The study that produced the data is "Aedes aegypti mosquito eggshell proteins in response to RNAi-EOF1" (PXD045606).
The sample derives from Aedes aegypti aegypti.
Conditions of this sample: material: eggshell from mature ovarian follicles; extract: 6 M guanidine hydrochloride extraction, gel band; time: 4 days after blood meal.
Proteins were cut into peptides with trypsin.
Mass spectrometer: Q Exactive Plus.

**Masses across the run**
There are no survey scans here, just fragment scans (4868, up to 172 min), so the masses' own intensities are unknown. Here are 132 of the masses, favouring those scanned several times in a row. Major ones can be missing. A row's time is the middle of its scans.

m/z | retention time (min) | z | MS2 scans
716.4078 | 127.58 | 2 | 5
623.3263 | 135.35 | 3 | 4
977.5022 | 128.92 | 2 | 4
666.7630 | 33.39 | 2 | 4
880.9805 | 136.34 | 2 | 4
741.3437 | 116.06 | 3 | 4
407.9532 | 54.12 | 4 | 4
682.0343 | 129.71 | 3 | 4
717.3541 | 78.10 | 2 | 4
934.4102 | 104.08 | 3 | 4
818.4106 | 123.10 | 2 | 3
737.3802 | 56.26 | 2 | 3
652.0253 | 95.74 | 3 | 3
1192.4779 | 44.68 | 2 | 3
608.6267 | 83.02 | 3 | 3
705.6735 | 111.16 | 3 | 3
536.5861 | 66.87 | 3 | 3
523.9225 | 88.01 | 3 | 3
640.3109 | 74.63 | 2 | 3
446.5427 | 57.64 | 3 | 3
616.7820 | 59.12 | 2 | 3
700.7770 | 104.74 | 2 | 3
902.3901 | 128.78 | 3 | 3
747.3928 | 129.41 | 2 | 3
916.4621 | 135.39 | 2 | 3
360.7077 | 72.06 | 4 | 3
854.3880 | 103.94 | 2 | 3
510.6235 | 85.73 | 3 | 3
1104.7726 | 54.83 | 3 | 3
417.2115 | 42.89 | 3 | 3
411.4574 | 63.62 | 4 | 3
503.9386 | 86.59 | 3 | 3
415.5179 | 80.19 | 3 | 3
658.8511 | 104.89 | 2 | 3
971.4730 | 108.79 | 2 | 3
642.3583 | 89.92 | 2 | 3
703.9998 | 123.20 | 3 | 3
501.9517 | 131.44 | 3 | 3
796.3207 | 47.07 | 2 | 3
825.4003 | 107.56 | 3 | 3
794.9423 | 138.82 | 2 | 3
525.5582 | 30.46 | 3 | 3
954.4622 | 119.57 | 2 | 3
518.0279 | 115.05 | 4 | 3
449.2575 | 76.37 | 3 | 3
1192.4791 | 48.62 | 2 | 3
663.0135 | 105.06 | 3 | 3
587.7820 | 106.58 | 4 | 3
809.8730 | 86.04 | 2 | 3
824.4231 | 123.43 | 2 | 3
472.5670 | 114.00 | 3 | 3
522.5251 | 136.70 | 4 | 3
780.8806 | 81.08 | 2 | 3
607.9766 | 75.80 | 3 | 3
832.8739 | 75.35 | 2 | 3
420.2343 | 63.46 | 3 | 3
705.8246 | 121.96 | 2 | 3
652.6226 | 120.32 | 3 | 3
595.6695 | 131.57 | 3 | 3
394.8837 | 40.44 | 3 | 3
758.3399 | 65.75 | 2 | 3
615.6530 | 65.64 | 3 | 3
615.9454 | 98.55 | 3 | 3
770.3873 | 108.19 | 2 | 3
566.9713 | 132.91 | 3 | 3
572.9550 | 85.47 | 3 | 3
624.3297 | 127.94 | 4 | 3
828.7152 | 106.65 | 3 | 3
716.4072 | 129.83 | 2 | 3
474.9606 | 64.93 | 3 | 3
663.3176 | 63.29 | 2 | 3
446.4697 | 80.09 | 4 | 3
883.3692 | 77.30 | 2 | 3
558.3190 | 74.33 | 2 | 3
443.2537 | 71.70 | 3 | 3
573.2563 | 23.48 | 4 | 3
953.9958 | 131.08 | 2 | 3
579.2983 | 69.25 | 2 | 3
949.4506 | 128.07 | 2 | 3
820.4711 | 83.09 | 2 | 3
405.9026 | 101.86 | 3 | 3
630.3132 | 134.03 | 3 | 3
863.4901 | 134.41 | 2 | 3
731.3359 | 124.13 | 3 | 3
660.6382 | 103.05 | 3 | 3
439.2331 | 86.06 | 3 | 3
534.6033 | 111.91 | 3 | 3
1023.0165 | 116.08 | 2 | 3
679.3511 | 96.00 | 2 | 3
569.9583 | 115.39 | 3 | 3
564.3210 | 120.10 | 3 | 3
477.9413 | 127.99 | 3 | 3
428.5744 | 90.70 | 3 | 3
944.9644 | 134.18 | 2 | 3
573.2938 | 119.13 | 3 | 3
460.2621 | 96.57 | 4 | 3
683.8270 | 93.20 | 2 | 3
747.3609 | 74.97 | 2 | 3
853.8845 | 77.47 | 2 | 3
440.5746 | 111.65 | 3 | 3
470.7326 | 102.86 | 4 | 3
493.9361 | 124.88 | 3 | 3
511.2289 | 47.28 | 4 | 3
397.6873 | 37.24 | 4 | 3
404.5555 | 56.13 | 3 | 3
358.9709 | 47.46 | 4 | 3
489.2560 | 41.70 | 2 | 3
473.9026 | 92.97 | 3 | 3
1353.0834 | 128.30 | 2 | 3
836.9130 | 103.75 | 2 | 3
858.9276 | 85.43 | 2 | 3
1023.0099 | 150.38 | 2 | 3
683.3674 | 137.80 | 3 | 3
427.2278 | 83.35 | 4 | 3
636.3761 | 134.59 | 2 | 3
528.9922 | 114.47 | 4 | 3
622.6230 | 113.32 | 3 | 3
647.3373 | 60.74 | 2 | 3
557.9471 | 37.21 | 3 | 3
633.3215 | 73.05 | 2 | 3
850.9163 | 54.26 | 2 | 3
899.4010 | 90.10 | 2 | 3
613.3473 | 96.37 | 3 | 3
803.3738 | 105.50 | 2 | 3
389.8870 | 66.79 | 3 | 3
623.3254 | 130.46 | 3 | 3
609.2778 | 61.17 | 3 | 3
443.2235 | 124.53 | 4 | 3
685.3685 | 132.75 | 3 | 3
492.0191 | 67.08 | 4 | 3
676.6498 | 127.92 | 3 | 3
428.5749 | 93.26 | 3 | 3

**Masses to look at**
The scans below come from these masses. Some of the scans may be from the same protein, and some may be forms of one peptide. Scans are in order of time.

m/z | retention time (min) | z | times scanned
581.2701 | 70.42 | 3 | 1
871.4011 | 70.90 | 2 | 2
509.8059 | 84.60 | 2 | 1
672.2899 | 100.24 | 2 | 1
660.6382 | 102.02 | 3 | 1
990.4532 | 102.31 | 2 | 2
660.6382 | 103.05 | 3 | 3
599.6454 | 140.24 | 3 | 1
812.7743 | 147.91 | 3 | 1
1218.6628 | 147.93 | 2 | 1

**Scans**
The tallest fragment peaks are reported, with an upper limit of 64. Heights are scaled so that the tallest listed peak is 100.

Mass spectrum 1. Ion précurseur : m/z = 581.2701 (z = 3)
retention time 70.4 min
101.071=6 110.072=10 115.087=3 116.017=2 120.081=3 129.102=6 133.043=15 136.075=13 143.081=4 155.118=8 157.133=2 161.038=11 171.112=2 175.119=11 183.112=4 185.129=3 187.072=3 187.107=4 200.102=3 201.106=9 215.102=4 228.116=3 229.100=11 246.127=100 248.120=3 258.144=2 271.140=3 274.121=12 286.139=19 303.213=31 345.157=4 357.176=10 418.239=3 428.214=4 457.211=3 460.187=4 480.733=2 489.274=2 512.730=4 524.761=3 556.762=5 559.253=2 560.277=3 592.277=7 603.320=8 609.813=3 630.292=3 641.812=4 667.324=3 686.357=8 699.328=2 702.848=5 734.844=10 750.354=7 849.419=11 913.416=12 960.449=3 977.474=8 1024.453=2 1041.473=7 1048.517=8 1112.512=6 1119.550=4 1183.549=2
Rank 1: C(+57.02)IADVAAQYM(+15.99)NADKR
Match confidence: confident
Source protein: Uncharacterized protein (5565525, A0A903UIC5)
Interpreted peaks: 101.071 = immonium Q, 115.087 = internal AA-CO, 133.043 = a1, 136.075 = immonium Y, 143.081 = internal AA, 157.133 = internal IA-CO, 171.112 = internal VA, 175.119 = y1, 185.129 = internal IA, 187.072 = internal AD, 187.107 = internal DV-CO, 200.102 = internal AQ, 215.102 = internal DV, 246.127 = a2, 271.140 = internal AAQ, 274.121 = b2, 286.139 = internal ADV, 303.213 = y2, 345.157 = b3, 357.176 = internal ADVA, 418.239 = y3, 457.211 = y7++, 460.187 = b4, 489.274 = y4, 512.730 = y8-NH3++, 524.761 = y9-CH4SO++, 556.762 = y9++, 559.253 = b5, 560.277 = y10-CH4SO++, 592.277 = y10++, 603.320 = y5, 609.813 = y11-CH4SO++, 630.292 = b6, 641.812 = y11++, 667.324 = y12-CH4SO++, 686.357 = y6-CH4SO, 699.328 = y12++, 702.848 = y13-CH4SO++, 734.844 = y13++, 750.354 = y6, 849.419 = y7-CH4SO, 913.416 = y7, 977.474 = y8-CH4SO, 1024.453 = y8-NH3, 1041.473 = y8, 1048.517 = y9-CH4SO, 1112.512 = y9, 1119.550 = y10-CH4SO, 1183.549 = y10

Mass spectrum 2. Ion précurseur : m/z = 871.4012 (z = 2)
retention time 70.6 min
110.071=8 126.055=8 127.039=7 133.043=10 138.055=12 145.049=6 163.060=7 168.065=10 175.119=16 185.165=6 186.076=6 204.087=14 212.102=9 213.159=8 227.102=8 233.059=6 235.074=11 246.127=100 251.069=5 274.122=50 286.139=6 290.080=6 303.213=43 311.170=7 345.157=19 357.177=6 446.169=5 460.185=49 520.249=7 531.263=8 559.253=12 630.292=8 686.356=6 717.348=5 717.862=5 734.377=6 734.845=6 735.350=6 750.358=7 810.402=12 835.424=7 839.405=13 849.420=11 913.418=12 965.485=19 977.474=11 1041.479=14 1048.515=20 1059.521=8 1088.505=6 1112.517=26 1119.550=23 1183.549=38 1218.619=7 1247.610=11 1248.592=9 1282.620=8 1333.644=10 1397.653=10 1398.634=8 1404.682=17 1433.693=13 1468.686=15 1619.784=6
The same neutral mass as scan 1, in a different charge state and at about the same time. Recurring here: scan 1's y1, y2, y6, y7, y8, y9, y10 and y13++.
Rank 1: C(+57.02)IADVAAQYM(+15.99)NADKR
Match confidence: confident
Source protein: Uncharacterized protein (5565525, A0A903UIC5)
Interpreted peaks: 133.043 = a1, 175.119 = y1, 246.127 = a2, 274.122 = b2, 286.139 = internal ADV, 303.213 = y2, 345.157 = b3, 357.177 = internal ADVA, 460.185 = b4, 559.253 = b5, 630.292 = b6, 686.356 = y6-CH4SO, 734.845 = y13++, 735.350 = y13++ 13C, 750.358 = y6, 839.405 = prec-CH4SO++, 849.420 = y7-CH4SO, 913.418 = y7, 977.474 = y8-CH4SO, 1041.479 = y8, 1048.515 = y9-CH4SO, 1112.517 = y9, 1119.550 = y10-CH4SO, 1183.549 = y10, 1218.619 = y11-CH4SO, 1282.620 = y11, 1333.644 = y12-CH4SO, 1397.653 = y12, 1404.682 = y13-CH4SO, 1468.686 = y13

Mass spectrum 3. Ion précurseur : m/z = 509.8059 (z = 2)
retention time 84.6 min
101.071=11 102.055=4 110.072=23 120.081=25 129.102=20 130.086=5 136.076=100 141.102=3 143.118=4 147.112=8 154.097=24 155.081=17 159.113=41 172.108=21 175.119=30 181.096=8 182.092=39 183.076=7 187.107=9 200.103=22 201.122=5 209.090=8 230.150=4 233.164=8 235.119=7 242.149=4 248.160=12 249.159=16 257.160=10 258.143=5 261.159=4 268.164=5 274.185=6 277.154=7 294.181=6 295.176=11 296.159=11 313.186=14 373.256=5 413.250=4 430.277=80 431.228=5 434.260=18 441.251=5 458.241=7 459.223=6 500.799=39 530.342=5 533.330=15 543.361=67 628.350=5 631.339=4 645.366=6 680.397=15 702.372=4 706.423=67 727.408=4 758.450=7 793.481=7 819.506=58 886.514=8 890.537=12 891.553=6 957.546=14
Rank 1: QALYIGVVR
Match confidence: confident
Source protein: Uncharacterized protein (5565525, A0A903UIC5)
Interpreted peaks: 101.071 = a1, 136.076 = immonium Y, 172.108 = a2, 175.119 = y1, 182.092 = b2-H2O, 183.076 = b2-NH3, 200.103 = b2, 249.159 = internal LY-CO, 257.160 = y2-NH3, 274.185 = y2, 277.154 = internal LY, 295.176 = b3-H2O, 296.159 = b3-NH3, 313.186 = b3, 373.256 = y3, 413.250 = y4-NH3, 430.277 = y4, 458.241 = b4-H2O, 459.223 = b4-NH3, 500.799 = prec-H2O++, 543.361 = y5, 628.350 = b6-H2O, 706.423 = y6, 727.408 = b7-H2O, 819.506 = y7, 890.537 = y8
Another precursor seems to contribute: SVSGLQAQLDNLRK (3+, m/z 510.29): 147.112 = y1, 187.107 = b2, 530.342 = y4, 645.366 = y5, 758.450 = y6, 886.514 = y7, 957.546 = y8

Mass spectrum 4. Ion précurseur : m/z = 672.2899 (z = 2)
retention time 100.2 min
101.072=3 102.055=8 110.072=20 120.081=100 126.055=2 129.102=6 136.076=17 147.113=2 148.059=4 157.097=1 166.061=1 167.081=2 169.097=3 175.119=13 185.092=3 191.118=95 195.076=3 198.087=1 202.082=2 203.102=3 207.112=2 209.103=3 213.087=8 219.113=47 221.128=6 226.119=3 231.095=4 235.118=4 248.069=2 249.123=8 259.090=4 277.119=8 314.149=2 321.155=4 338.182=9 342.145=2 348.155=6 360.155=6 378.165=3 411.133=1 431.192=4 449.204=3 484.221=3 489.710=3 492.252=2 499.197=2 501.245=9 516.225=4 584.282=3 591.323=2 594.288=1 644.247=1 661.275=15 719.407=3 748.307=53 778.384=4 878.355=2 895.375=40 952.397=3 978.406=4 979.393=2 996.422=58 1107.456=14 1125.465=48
Rank 1: AFETFSC(+57.02)YYR
Match confidence: confident
Source protein: Uncharacterized protein (5565525, A0A903UIC5)
Interpreted peaks: 102.055 = immonium E, 120.081 = immonium F, 136.076 = immonium Y, 175.119 = y1, 191.118 = a2, 203.102 = internal ET-CO, 213.087 = internal ET-H2O, 219.113 = b2, 221.128 = internal TF-CO, 231.095 = internal ET, 248.069 = internal SC(+57.02), 249.123 = internal TF, 277.119 = internal FE, 321.155 = y2-NH3, 338.182 = y2, 348.155 = b3, 360.155 = internal FET-H2O, 378.165 = internal FET, 411.133 = internal SC(+57.02)Y, 431.192 = b4-H2O, 449.204 = b4, 484.221 = y3-NH3, 489.710 = y7-H2O++, 501.245 = y3, 644.247 = y4-NH3, 661.275 = y4, 748.307 = y5, 878.355 = y6-NH3, 895.375 = y6, 978.406 = y7-H2O, 979.393 = y7-NH3, 996.422 = y7, 1107.456 = y8-H2O, 1125.465 = y8

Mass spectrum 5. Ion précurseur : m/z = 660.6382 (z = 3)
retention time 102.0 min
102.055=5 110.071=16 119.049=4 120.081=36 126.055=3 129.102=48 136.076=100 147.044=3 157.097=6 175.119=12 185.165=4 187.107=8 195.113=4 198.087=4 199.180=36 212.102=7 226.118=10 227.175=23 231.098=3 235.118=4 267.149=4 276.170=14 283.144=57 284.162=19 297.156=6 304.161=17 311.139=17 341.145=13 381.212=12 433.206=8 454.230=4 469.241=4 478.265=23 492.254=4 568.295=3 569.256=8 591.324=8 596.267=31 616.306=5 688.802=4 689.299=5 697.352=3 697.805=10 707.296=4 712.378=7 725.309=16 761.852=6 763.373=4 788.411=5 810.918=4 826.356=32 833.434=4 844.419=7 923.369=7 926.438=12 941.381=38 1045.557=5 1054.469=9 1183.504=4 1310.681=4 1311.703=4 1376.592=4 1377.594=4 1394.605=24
Rank 1: YFFKPNELDTEYEER
Match confidence: confident
Source protein: Uncharacterized protein (5565525, A0A903UIC5)
Interpreted peaks: 102.055 = immonium E, 120.081 = immonium F, 136.076 = immonium Y, 175.119 = y1, 212.102 = internal PN, 231.098 = internal TE, 276.170 = internal FK, 283.144 = a2, 304.161 = y2, 311.139 = b2, 341.145 = internal PNE, 433.206 = y3, 454.230 = internal PNEL, 469.241 = internal KPNE, 568.295 = b4-H2O, 569.256 = internal PNELD, 596.267 = y4, 688.802 = y11-H2O++, 689.299 = y11-NH3++, 697.805 = y11++, 707.296 = y5-H2O, 725.309 = y5, 761.852 = y12++, 826.356 = y6, 923.369 = y7-H2O, 926.438 = b7, 941.381 = y7, 1054.469 = y8, 1183.504 = y9, 1376.592 = y11-H2O, 1377.594 = y11-H2O 13C, 1394.605 = y11

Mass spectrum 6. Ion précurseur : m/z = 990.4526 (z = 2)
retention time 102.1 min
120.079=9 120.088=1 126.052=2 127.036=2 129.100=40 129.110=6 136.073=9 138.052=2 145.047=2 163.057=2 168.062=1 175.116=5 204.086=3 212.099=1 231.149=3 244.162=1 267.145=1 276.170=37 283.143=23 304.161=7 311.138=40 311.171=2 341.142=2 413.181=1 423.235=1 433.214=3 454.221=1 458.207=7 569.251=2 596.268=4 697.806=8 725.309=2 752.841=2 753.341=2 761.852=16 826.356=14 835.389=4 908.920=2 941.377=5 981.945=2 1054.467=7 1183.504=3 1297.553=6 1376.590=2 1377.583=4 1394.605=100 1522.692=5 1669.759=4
Same neutral mass as scan 5, in a different charge state and at about the same time. Shared peaks include scan 5's y5, y6, y7, y8, y9, y11, y11++ and y12++.
Rank 1: YFFKPNELDTEYEER
Match confidence: confident
Source protein: Uncharacterized protein (5565525, A0A903UIC5)
Interpreted peaks: 120.079 = immonium F, 136.073 = immonium Y, 276.170 = internal FK, 283.143 = a2, 304.161 = y2, 311.138 = b2, 423.235 = internal FFK, 458.207 = b3, 596.268 = y4, 697.806 = y11++, 725.309 = y5, 752.841 = y12-H2O++, 753.341 = y12-NH3++, 761.852 = y12++, 826.356 = y6, 835.389 = y13++, 908.920 = y14++, 941.377 = y7, 981.945 = prec-NH3++, 1054.467 = y8, 1183.504 = y9, 1297.553 = y10, 1376.590 = y11-H2O, 1377.583 = y11-NH3, 1394.605 = y11, 1522.692 = y12, 1669.759 = y13

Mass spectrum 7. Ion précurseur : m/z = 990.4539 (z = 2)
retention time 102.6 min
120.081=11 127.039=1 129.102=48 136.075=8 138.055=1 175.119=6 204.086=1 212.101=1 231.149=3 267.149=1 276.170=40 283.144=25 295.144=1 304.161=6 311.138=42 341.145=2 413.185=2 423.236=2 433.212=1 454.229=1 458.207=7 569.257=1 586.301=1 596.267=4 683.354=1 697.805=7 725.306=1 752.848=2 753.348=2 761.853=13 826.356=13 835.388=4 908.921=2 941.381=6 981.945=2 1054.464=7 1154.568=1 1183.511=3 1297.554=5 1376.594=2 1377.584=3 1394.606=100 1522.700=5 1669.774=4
Same neutral mass as scan 5, in a different charge state. Shared peaks include that scan's y5, y6, y7, y8, y9, y11, y11++ and y12++.
Rank 1: YFFKPNELDTEYEER
Match confidence: confident
Source protein: Uncharacterized protein (5565525, A0A903UIC5)
Interpreted peaks: 120.081 = immonium F, 136.075 = immonium Y, 175.119 = y1, 212.101 = internal PN, 267.149 = internal FF-CO, 276.170 = internal FK, 283.144 = a2, 295.144 = internal FF, 304.161 = y2, 311.138 = b2, 341.145 = internal PNE, 423.236 = internal FFK, 454.229 = internal PNEL, 458.207 = b3, 569.257 = internal PNELD, 586.301 = b4, 596.267 = y4, 683.354 = b5, 697.805 = y11++, 725.306 = y5, 752.848 = y12-H2O++, 753.348 = y12-H2O++ 13C, 761.853 = y12++, 826.356 = y6, 835.388 = y13++, 908.921 = y14++, 941.381 = y7, 981.945 = prec-NH3++, 1054.464 = y8, 1183.511 = y9, 1297.554 = y10, 1376.594 = y11-H2O, 1377.584 = y11-NH3, 1394.606 = y11, 1522.700 = y12, 1669.774 = y13

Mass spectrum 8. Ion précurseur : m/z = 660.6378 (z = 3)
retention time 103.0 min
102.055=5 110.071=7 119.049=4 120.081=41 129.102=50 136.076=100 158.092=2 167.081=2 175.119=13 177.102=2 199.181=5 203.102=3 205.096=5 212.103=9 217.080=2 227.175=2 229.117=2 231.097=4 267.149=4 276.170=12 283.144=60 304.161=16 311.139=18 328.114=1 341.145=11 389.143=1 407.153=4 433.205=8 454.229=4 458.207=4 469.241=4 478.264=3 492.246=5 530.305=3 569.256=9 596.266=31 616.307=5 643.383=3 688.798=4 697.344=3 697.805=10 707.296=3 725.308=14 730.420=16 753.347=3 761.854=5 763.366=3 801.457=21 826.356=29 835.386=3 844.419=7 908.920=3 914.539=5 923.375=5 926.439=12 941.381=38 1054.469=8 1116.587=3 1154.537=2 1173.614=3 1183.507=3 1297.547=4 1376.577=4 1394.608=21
The same neutral mass as scan 6, in a different charge state. Shared peaks include that scan's y8, y9, y10, y11, y11++, y12++, y13++ and y14++.
Rank 1: YFFKPNELDTEYEER
Match confidence: confident
Source protein: Uncharacterized protein (5565525, A0A903UIC5)
Interpreted peaks: 102.055 = immonium E, 120.081 = immonium F, 136.076 = immonium Y, 158.092 = y1-NH3, 175.119 = y1, 203.102 = internal TE-CO, 212.103 = internal PN, 217.080 = internal DT, 229.117 = internal LD, 231.097 = internal TE, 276.170 = internal FK, 283.144 = a2, 304.161 = y2, 311.139 = b2, 341.145 = internal PNE, 433.205 = y3, 454.229 = internal PNEL, 458.207 = b3, 469.241 = internal KPNE, 569.256 = internal PNELD, 596.266 = y4, 688.798 = y11-H2O++, 697.805 = y11++, 707.296 = y5-H2O, 725.308 = y5, 753.347 = y12-NH3++, 761.854 = y12++, 826.356 = y6, 835.386 = y13++, 908.920 = y14++, 923.375 = y7-H2O, 926.439 = b7, 941.381 = y7, 1054.469 = y8, 1183.507 = y9, 1297.547 = y10, 1394.608 = y11

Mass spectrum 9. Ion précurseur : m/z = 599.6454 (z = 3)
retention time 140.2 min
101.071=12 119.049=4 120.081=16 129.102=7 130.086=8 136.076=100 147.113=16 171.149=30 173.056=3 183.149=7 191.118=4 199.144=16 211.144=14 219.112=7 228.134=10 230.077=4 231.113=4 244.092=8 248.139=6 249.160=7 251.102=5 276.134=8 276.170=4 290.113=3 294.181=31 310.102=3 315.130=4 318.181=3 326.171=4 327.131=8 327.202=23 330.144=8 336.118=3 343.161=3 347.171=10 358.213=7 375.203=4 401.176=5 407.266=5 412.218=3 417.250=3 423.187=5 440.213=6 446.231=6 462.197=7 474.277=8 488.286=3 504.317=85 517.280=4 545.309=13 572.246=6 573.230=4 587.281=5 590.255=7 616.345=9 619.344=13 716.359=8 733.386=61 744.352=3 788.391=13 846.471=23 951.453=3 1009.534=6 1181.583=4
Rank 1: VVQFAAGDYLNDPLFK
Match confidence: confident
Source protein: Uncharacterized protein (5565525, A0A903UIC5)
Interpreted peaks: 101.071 = immonium Q, 120.081 = immonium F, 129.102 = y1-H2O, 130.086 = y1-NH3, 136.076 = immonium Y, 147.113 = y1, 171.149 = a2, 173.056 = internal GD, 183.149 = internal PL-CO, 191.118 = internal FA-CO, 199.144 = b2, 211.144 = internal PL, 219.112 = internal FA, 228.134 = internal VQ, 230.077 = internal ND, 244.092 = internal AGD, 248.139 = internal QF-CO, 276.134 = internal QF, 276.170 = y2-H2O, 294.181 = y2, 315.130 = internal AAGD, 326.171 = internal DPL, 327.131 = internal NDP, 327.202 = b3, 336.118 = internal GDY, 343.161 = internal LND, 347.171 = internal QFA, 358.213 = internal PLF, 375.203 = internal VQF, 407.266 = y3, 440.213 = internal LNDP, 504.317 = y4, 545.309 = b5, 616.345 = b6, 619.344 = y5, 716.359 = y6-NH3, 733.386 = y6, 788.391 = b8, 846.471 = y7, 951.453 = b9, 1009.534 = y8, 1181.583 = y10

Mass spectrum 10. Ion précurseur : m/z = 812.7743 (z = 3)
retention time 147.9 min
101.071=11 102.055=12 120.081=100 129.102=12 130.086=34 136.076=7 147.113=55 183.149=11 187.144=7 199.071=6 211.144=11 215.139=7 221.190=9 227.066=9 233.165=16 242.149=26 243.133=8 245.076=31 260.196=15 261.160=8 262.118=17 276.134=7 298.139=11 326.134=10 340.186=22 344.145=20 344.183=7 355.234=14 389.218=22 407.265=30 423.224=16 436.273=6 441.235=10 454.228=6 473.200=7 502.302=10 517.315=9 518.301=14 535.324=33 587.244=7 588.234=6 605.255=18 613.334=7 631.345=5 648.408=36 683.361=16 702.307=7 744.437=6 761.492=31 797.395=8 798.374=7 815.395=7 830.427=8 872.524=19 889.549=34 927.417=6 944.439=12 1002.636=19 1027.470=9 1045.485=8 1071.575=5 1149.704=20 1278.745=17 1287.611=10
Rank 1: EDVFNPLETLEFLQLLQFIK
Match confidence: confident
Source protein: Uncharacterized protein (5565525, A0A903UIC5)
Interpreted peaks: 101.071 = immonium Q, 102.055 = a1, 120.081 = immonium F, 129.102 = y1-H2O, 130.086 = y1-NH3, 147.113 = y1, 183.149 = internal PL-CO, 187.144 = internal TL-CO, 211.144 = internal PL, 215.139 = internal TL, 227.066 = b2-H2O, 233.165 = internal FL-CO, 242.149 = internal LQ, 243.133 = internal LE, 245.076 = b2, 260.196 = y2, 261.160 = internal FL, 262.118 = internal FN, 276.134 = internal QF, 326.134 = b3-H2O, 340.186 = internal PLE, 344.145 = b3, 344.183 = internal LET, 355.234 = internal LQL, 389.218 = internal FLQ, 407.265 = y3, 441.235 = internal PLET, 454.228 = internal NPLE, 473.200 = b4-H2O, 502.302 = internal FLQL, 517.315 = y4-H2O, 518.301 = y4-NH3, 535.324 = y4, 587.244 = b5-H2O, 588.234 = b5-NH3, 605.255 = b5, 648.408 = y5, 683.361 = internal PLETLE, 702.307 = b6, 761.492 = y6, 815.395 = b7, 872.524 = y7-NH3, 889.549 = y7, 927.417 = b8-NH3, 944.439 = b8, 1002.636 = y8, 1027.470 = b9-H2O, 1045.485 = b9, 1149.704 = y9, 1278.745 = y10, 1287.611 = b11

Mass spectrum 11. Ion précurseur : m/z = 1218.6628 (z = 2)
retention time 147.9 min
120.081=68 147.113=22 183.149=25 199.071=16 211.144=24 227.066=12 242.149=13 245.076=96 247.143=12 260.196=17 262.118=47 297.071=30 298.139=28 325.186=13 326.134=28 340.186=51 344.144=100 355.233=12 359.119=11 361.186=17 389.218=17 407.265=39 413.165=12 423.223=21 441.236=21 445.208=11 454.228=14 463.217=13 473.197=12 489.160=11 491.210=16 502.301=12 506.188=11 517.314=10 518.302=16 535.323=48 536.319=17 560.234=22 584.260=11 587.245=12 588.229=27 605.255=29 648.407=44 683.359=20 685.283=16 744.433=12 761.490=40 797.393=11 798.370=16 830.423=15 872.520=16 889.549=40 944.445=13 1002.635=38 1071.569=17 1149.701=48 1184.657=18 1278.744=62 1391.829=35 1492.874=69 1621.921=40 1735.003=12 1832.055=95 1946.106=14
The same neutral mass as scan 10, at another charge and at about the same time. The peaks in common include scan 10's y3, y4, y5, y6, y7, y8, y9 and y10.
Rank 1: EDVFNPLETLEFLQLLQFIK
Match confidence: fairly confident
Source protein: Uncharacterized protein (5565525, A0A903UIC5)
Interpreted peaks: 120.081 = immonium F, 147.113 = y1, 183.149 = internal PL-CO, 211.144 = internal PL, 227.066 = b2-H2O, 242.149 = internal LQ, 245.076 = b2, 247.143 = internal VF, 260.196 = y2, 262.118 = internal FN, 325.186 = internal NPL, 326.134 = b3-H2O, 340.186 = internal PLE, 344.144 = b3, 355.233 = internal LQL, 361.186 = internal VFN, 389.218 = internal FLQ, 407.265 = y3, 441.236 = internal PLET, 454.228 = internal NPLE, 463.217 = a4, 473.197 = b4-H2O, 491.210 = b4, 502.301 = internal FLQL, 517.314 = y4-H2O, 535.323 = y4, 587.245 = b5-H2O, 588.229 = b5-NH3, 605.255 = b5, 648.407 = y5, 683.359 = internal PLETLE, 685.283 = b6-NH3, 761.490 = y6, 798.370 = b7-NH3, 872.520 = y7-NH3, 889.549 = y7, 1002.635 = y8, 1149.701 = y9, 1278.744 = y10, 1391.829 = y11, 1492.874 = y12, 1621.921 = y13, 1735.003 = y14, 1832.055 = y15, 1946.106 = y16

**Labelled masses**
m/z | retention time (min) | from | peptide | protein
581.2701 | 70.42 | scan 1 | C(+57.02)IADVAAQYM(+15.99)NADKR | Uncharacterized protein (A0A903UIC5)
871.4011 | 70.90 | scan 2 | C(+57.02)IADVAAQYM(+15.99)NADKR | Uncharacterized protein (A0A903UIC5)
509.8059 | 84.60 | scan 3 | QALYIGVVR | Uncharacterized protein (A0A903UIC5)
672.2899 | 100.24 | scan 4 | AFETFSC(+57.02)YYR | Uncharacterized protein (A0A903UIC5)
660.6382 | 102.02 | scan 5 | YFFKPNELDTEYEER | Uncharacterized protein (A0A903UIC5)
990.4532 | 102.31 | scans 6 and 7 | YFFKPNELDTEYEER | Uncharacterized protein (A0A903UIC5)
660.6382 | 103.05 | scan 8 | YFFKPNELDTEYEER | Uncharacterized protein (A0A903UIC5)
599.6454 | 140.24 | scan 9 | VVQFAAGDYLNDPLFK | Uncharacterized protein (A0A903UIC5)
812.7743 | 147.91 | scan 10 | EDVFNPLETLEFLQLLQFIK | Uncharacterized protein (A0A903UIC5)
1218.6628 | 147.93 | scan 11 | EDVFNPLETLEFLQLLQFIK | Uncharacterized protein (A0A903UIC5)

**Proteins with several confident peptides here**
- Scans 1, 2, 3, 4, 5, 6, 7, 8, 9, 10 and 11: 6 peptides of Uncharacterized protein (5565525, A0A903UIC5). These scans cover residues 91-105, 124-133, 141-160, 170-194 and 226-240 of its 278 residues.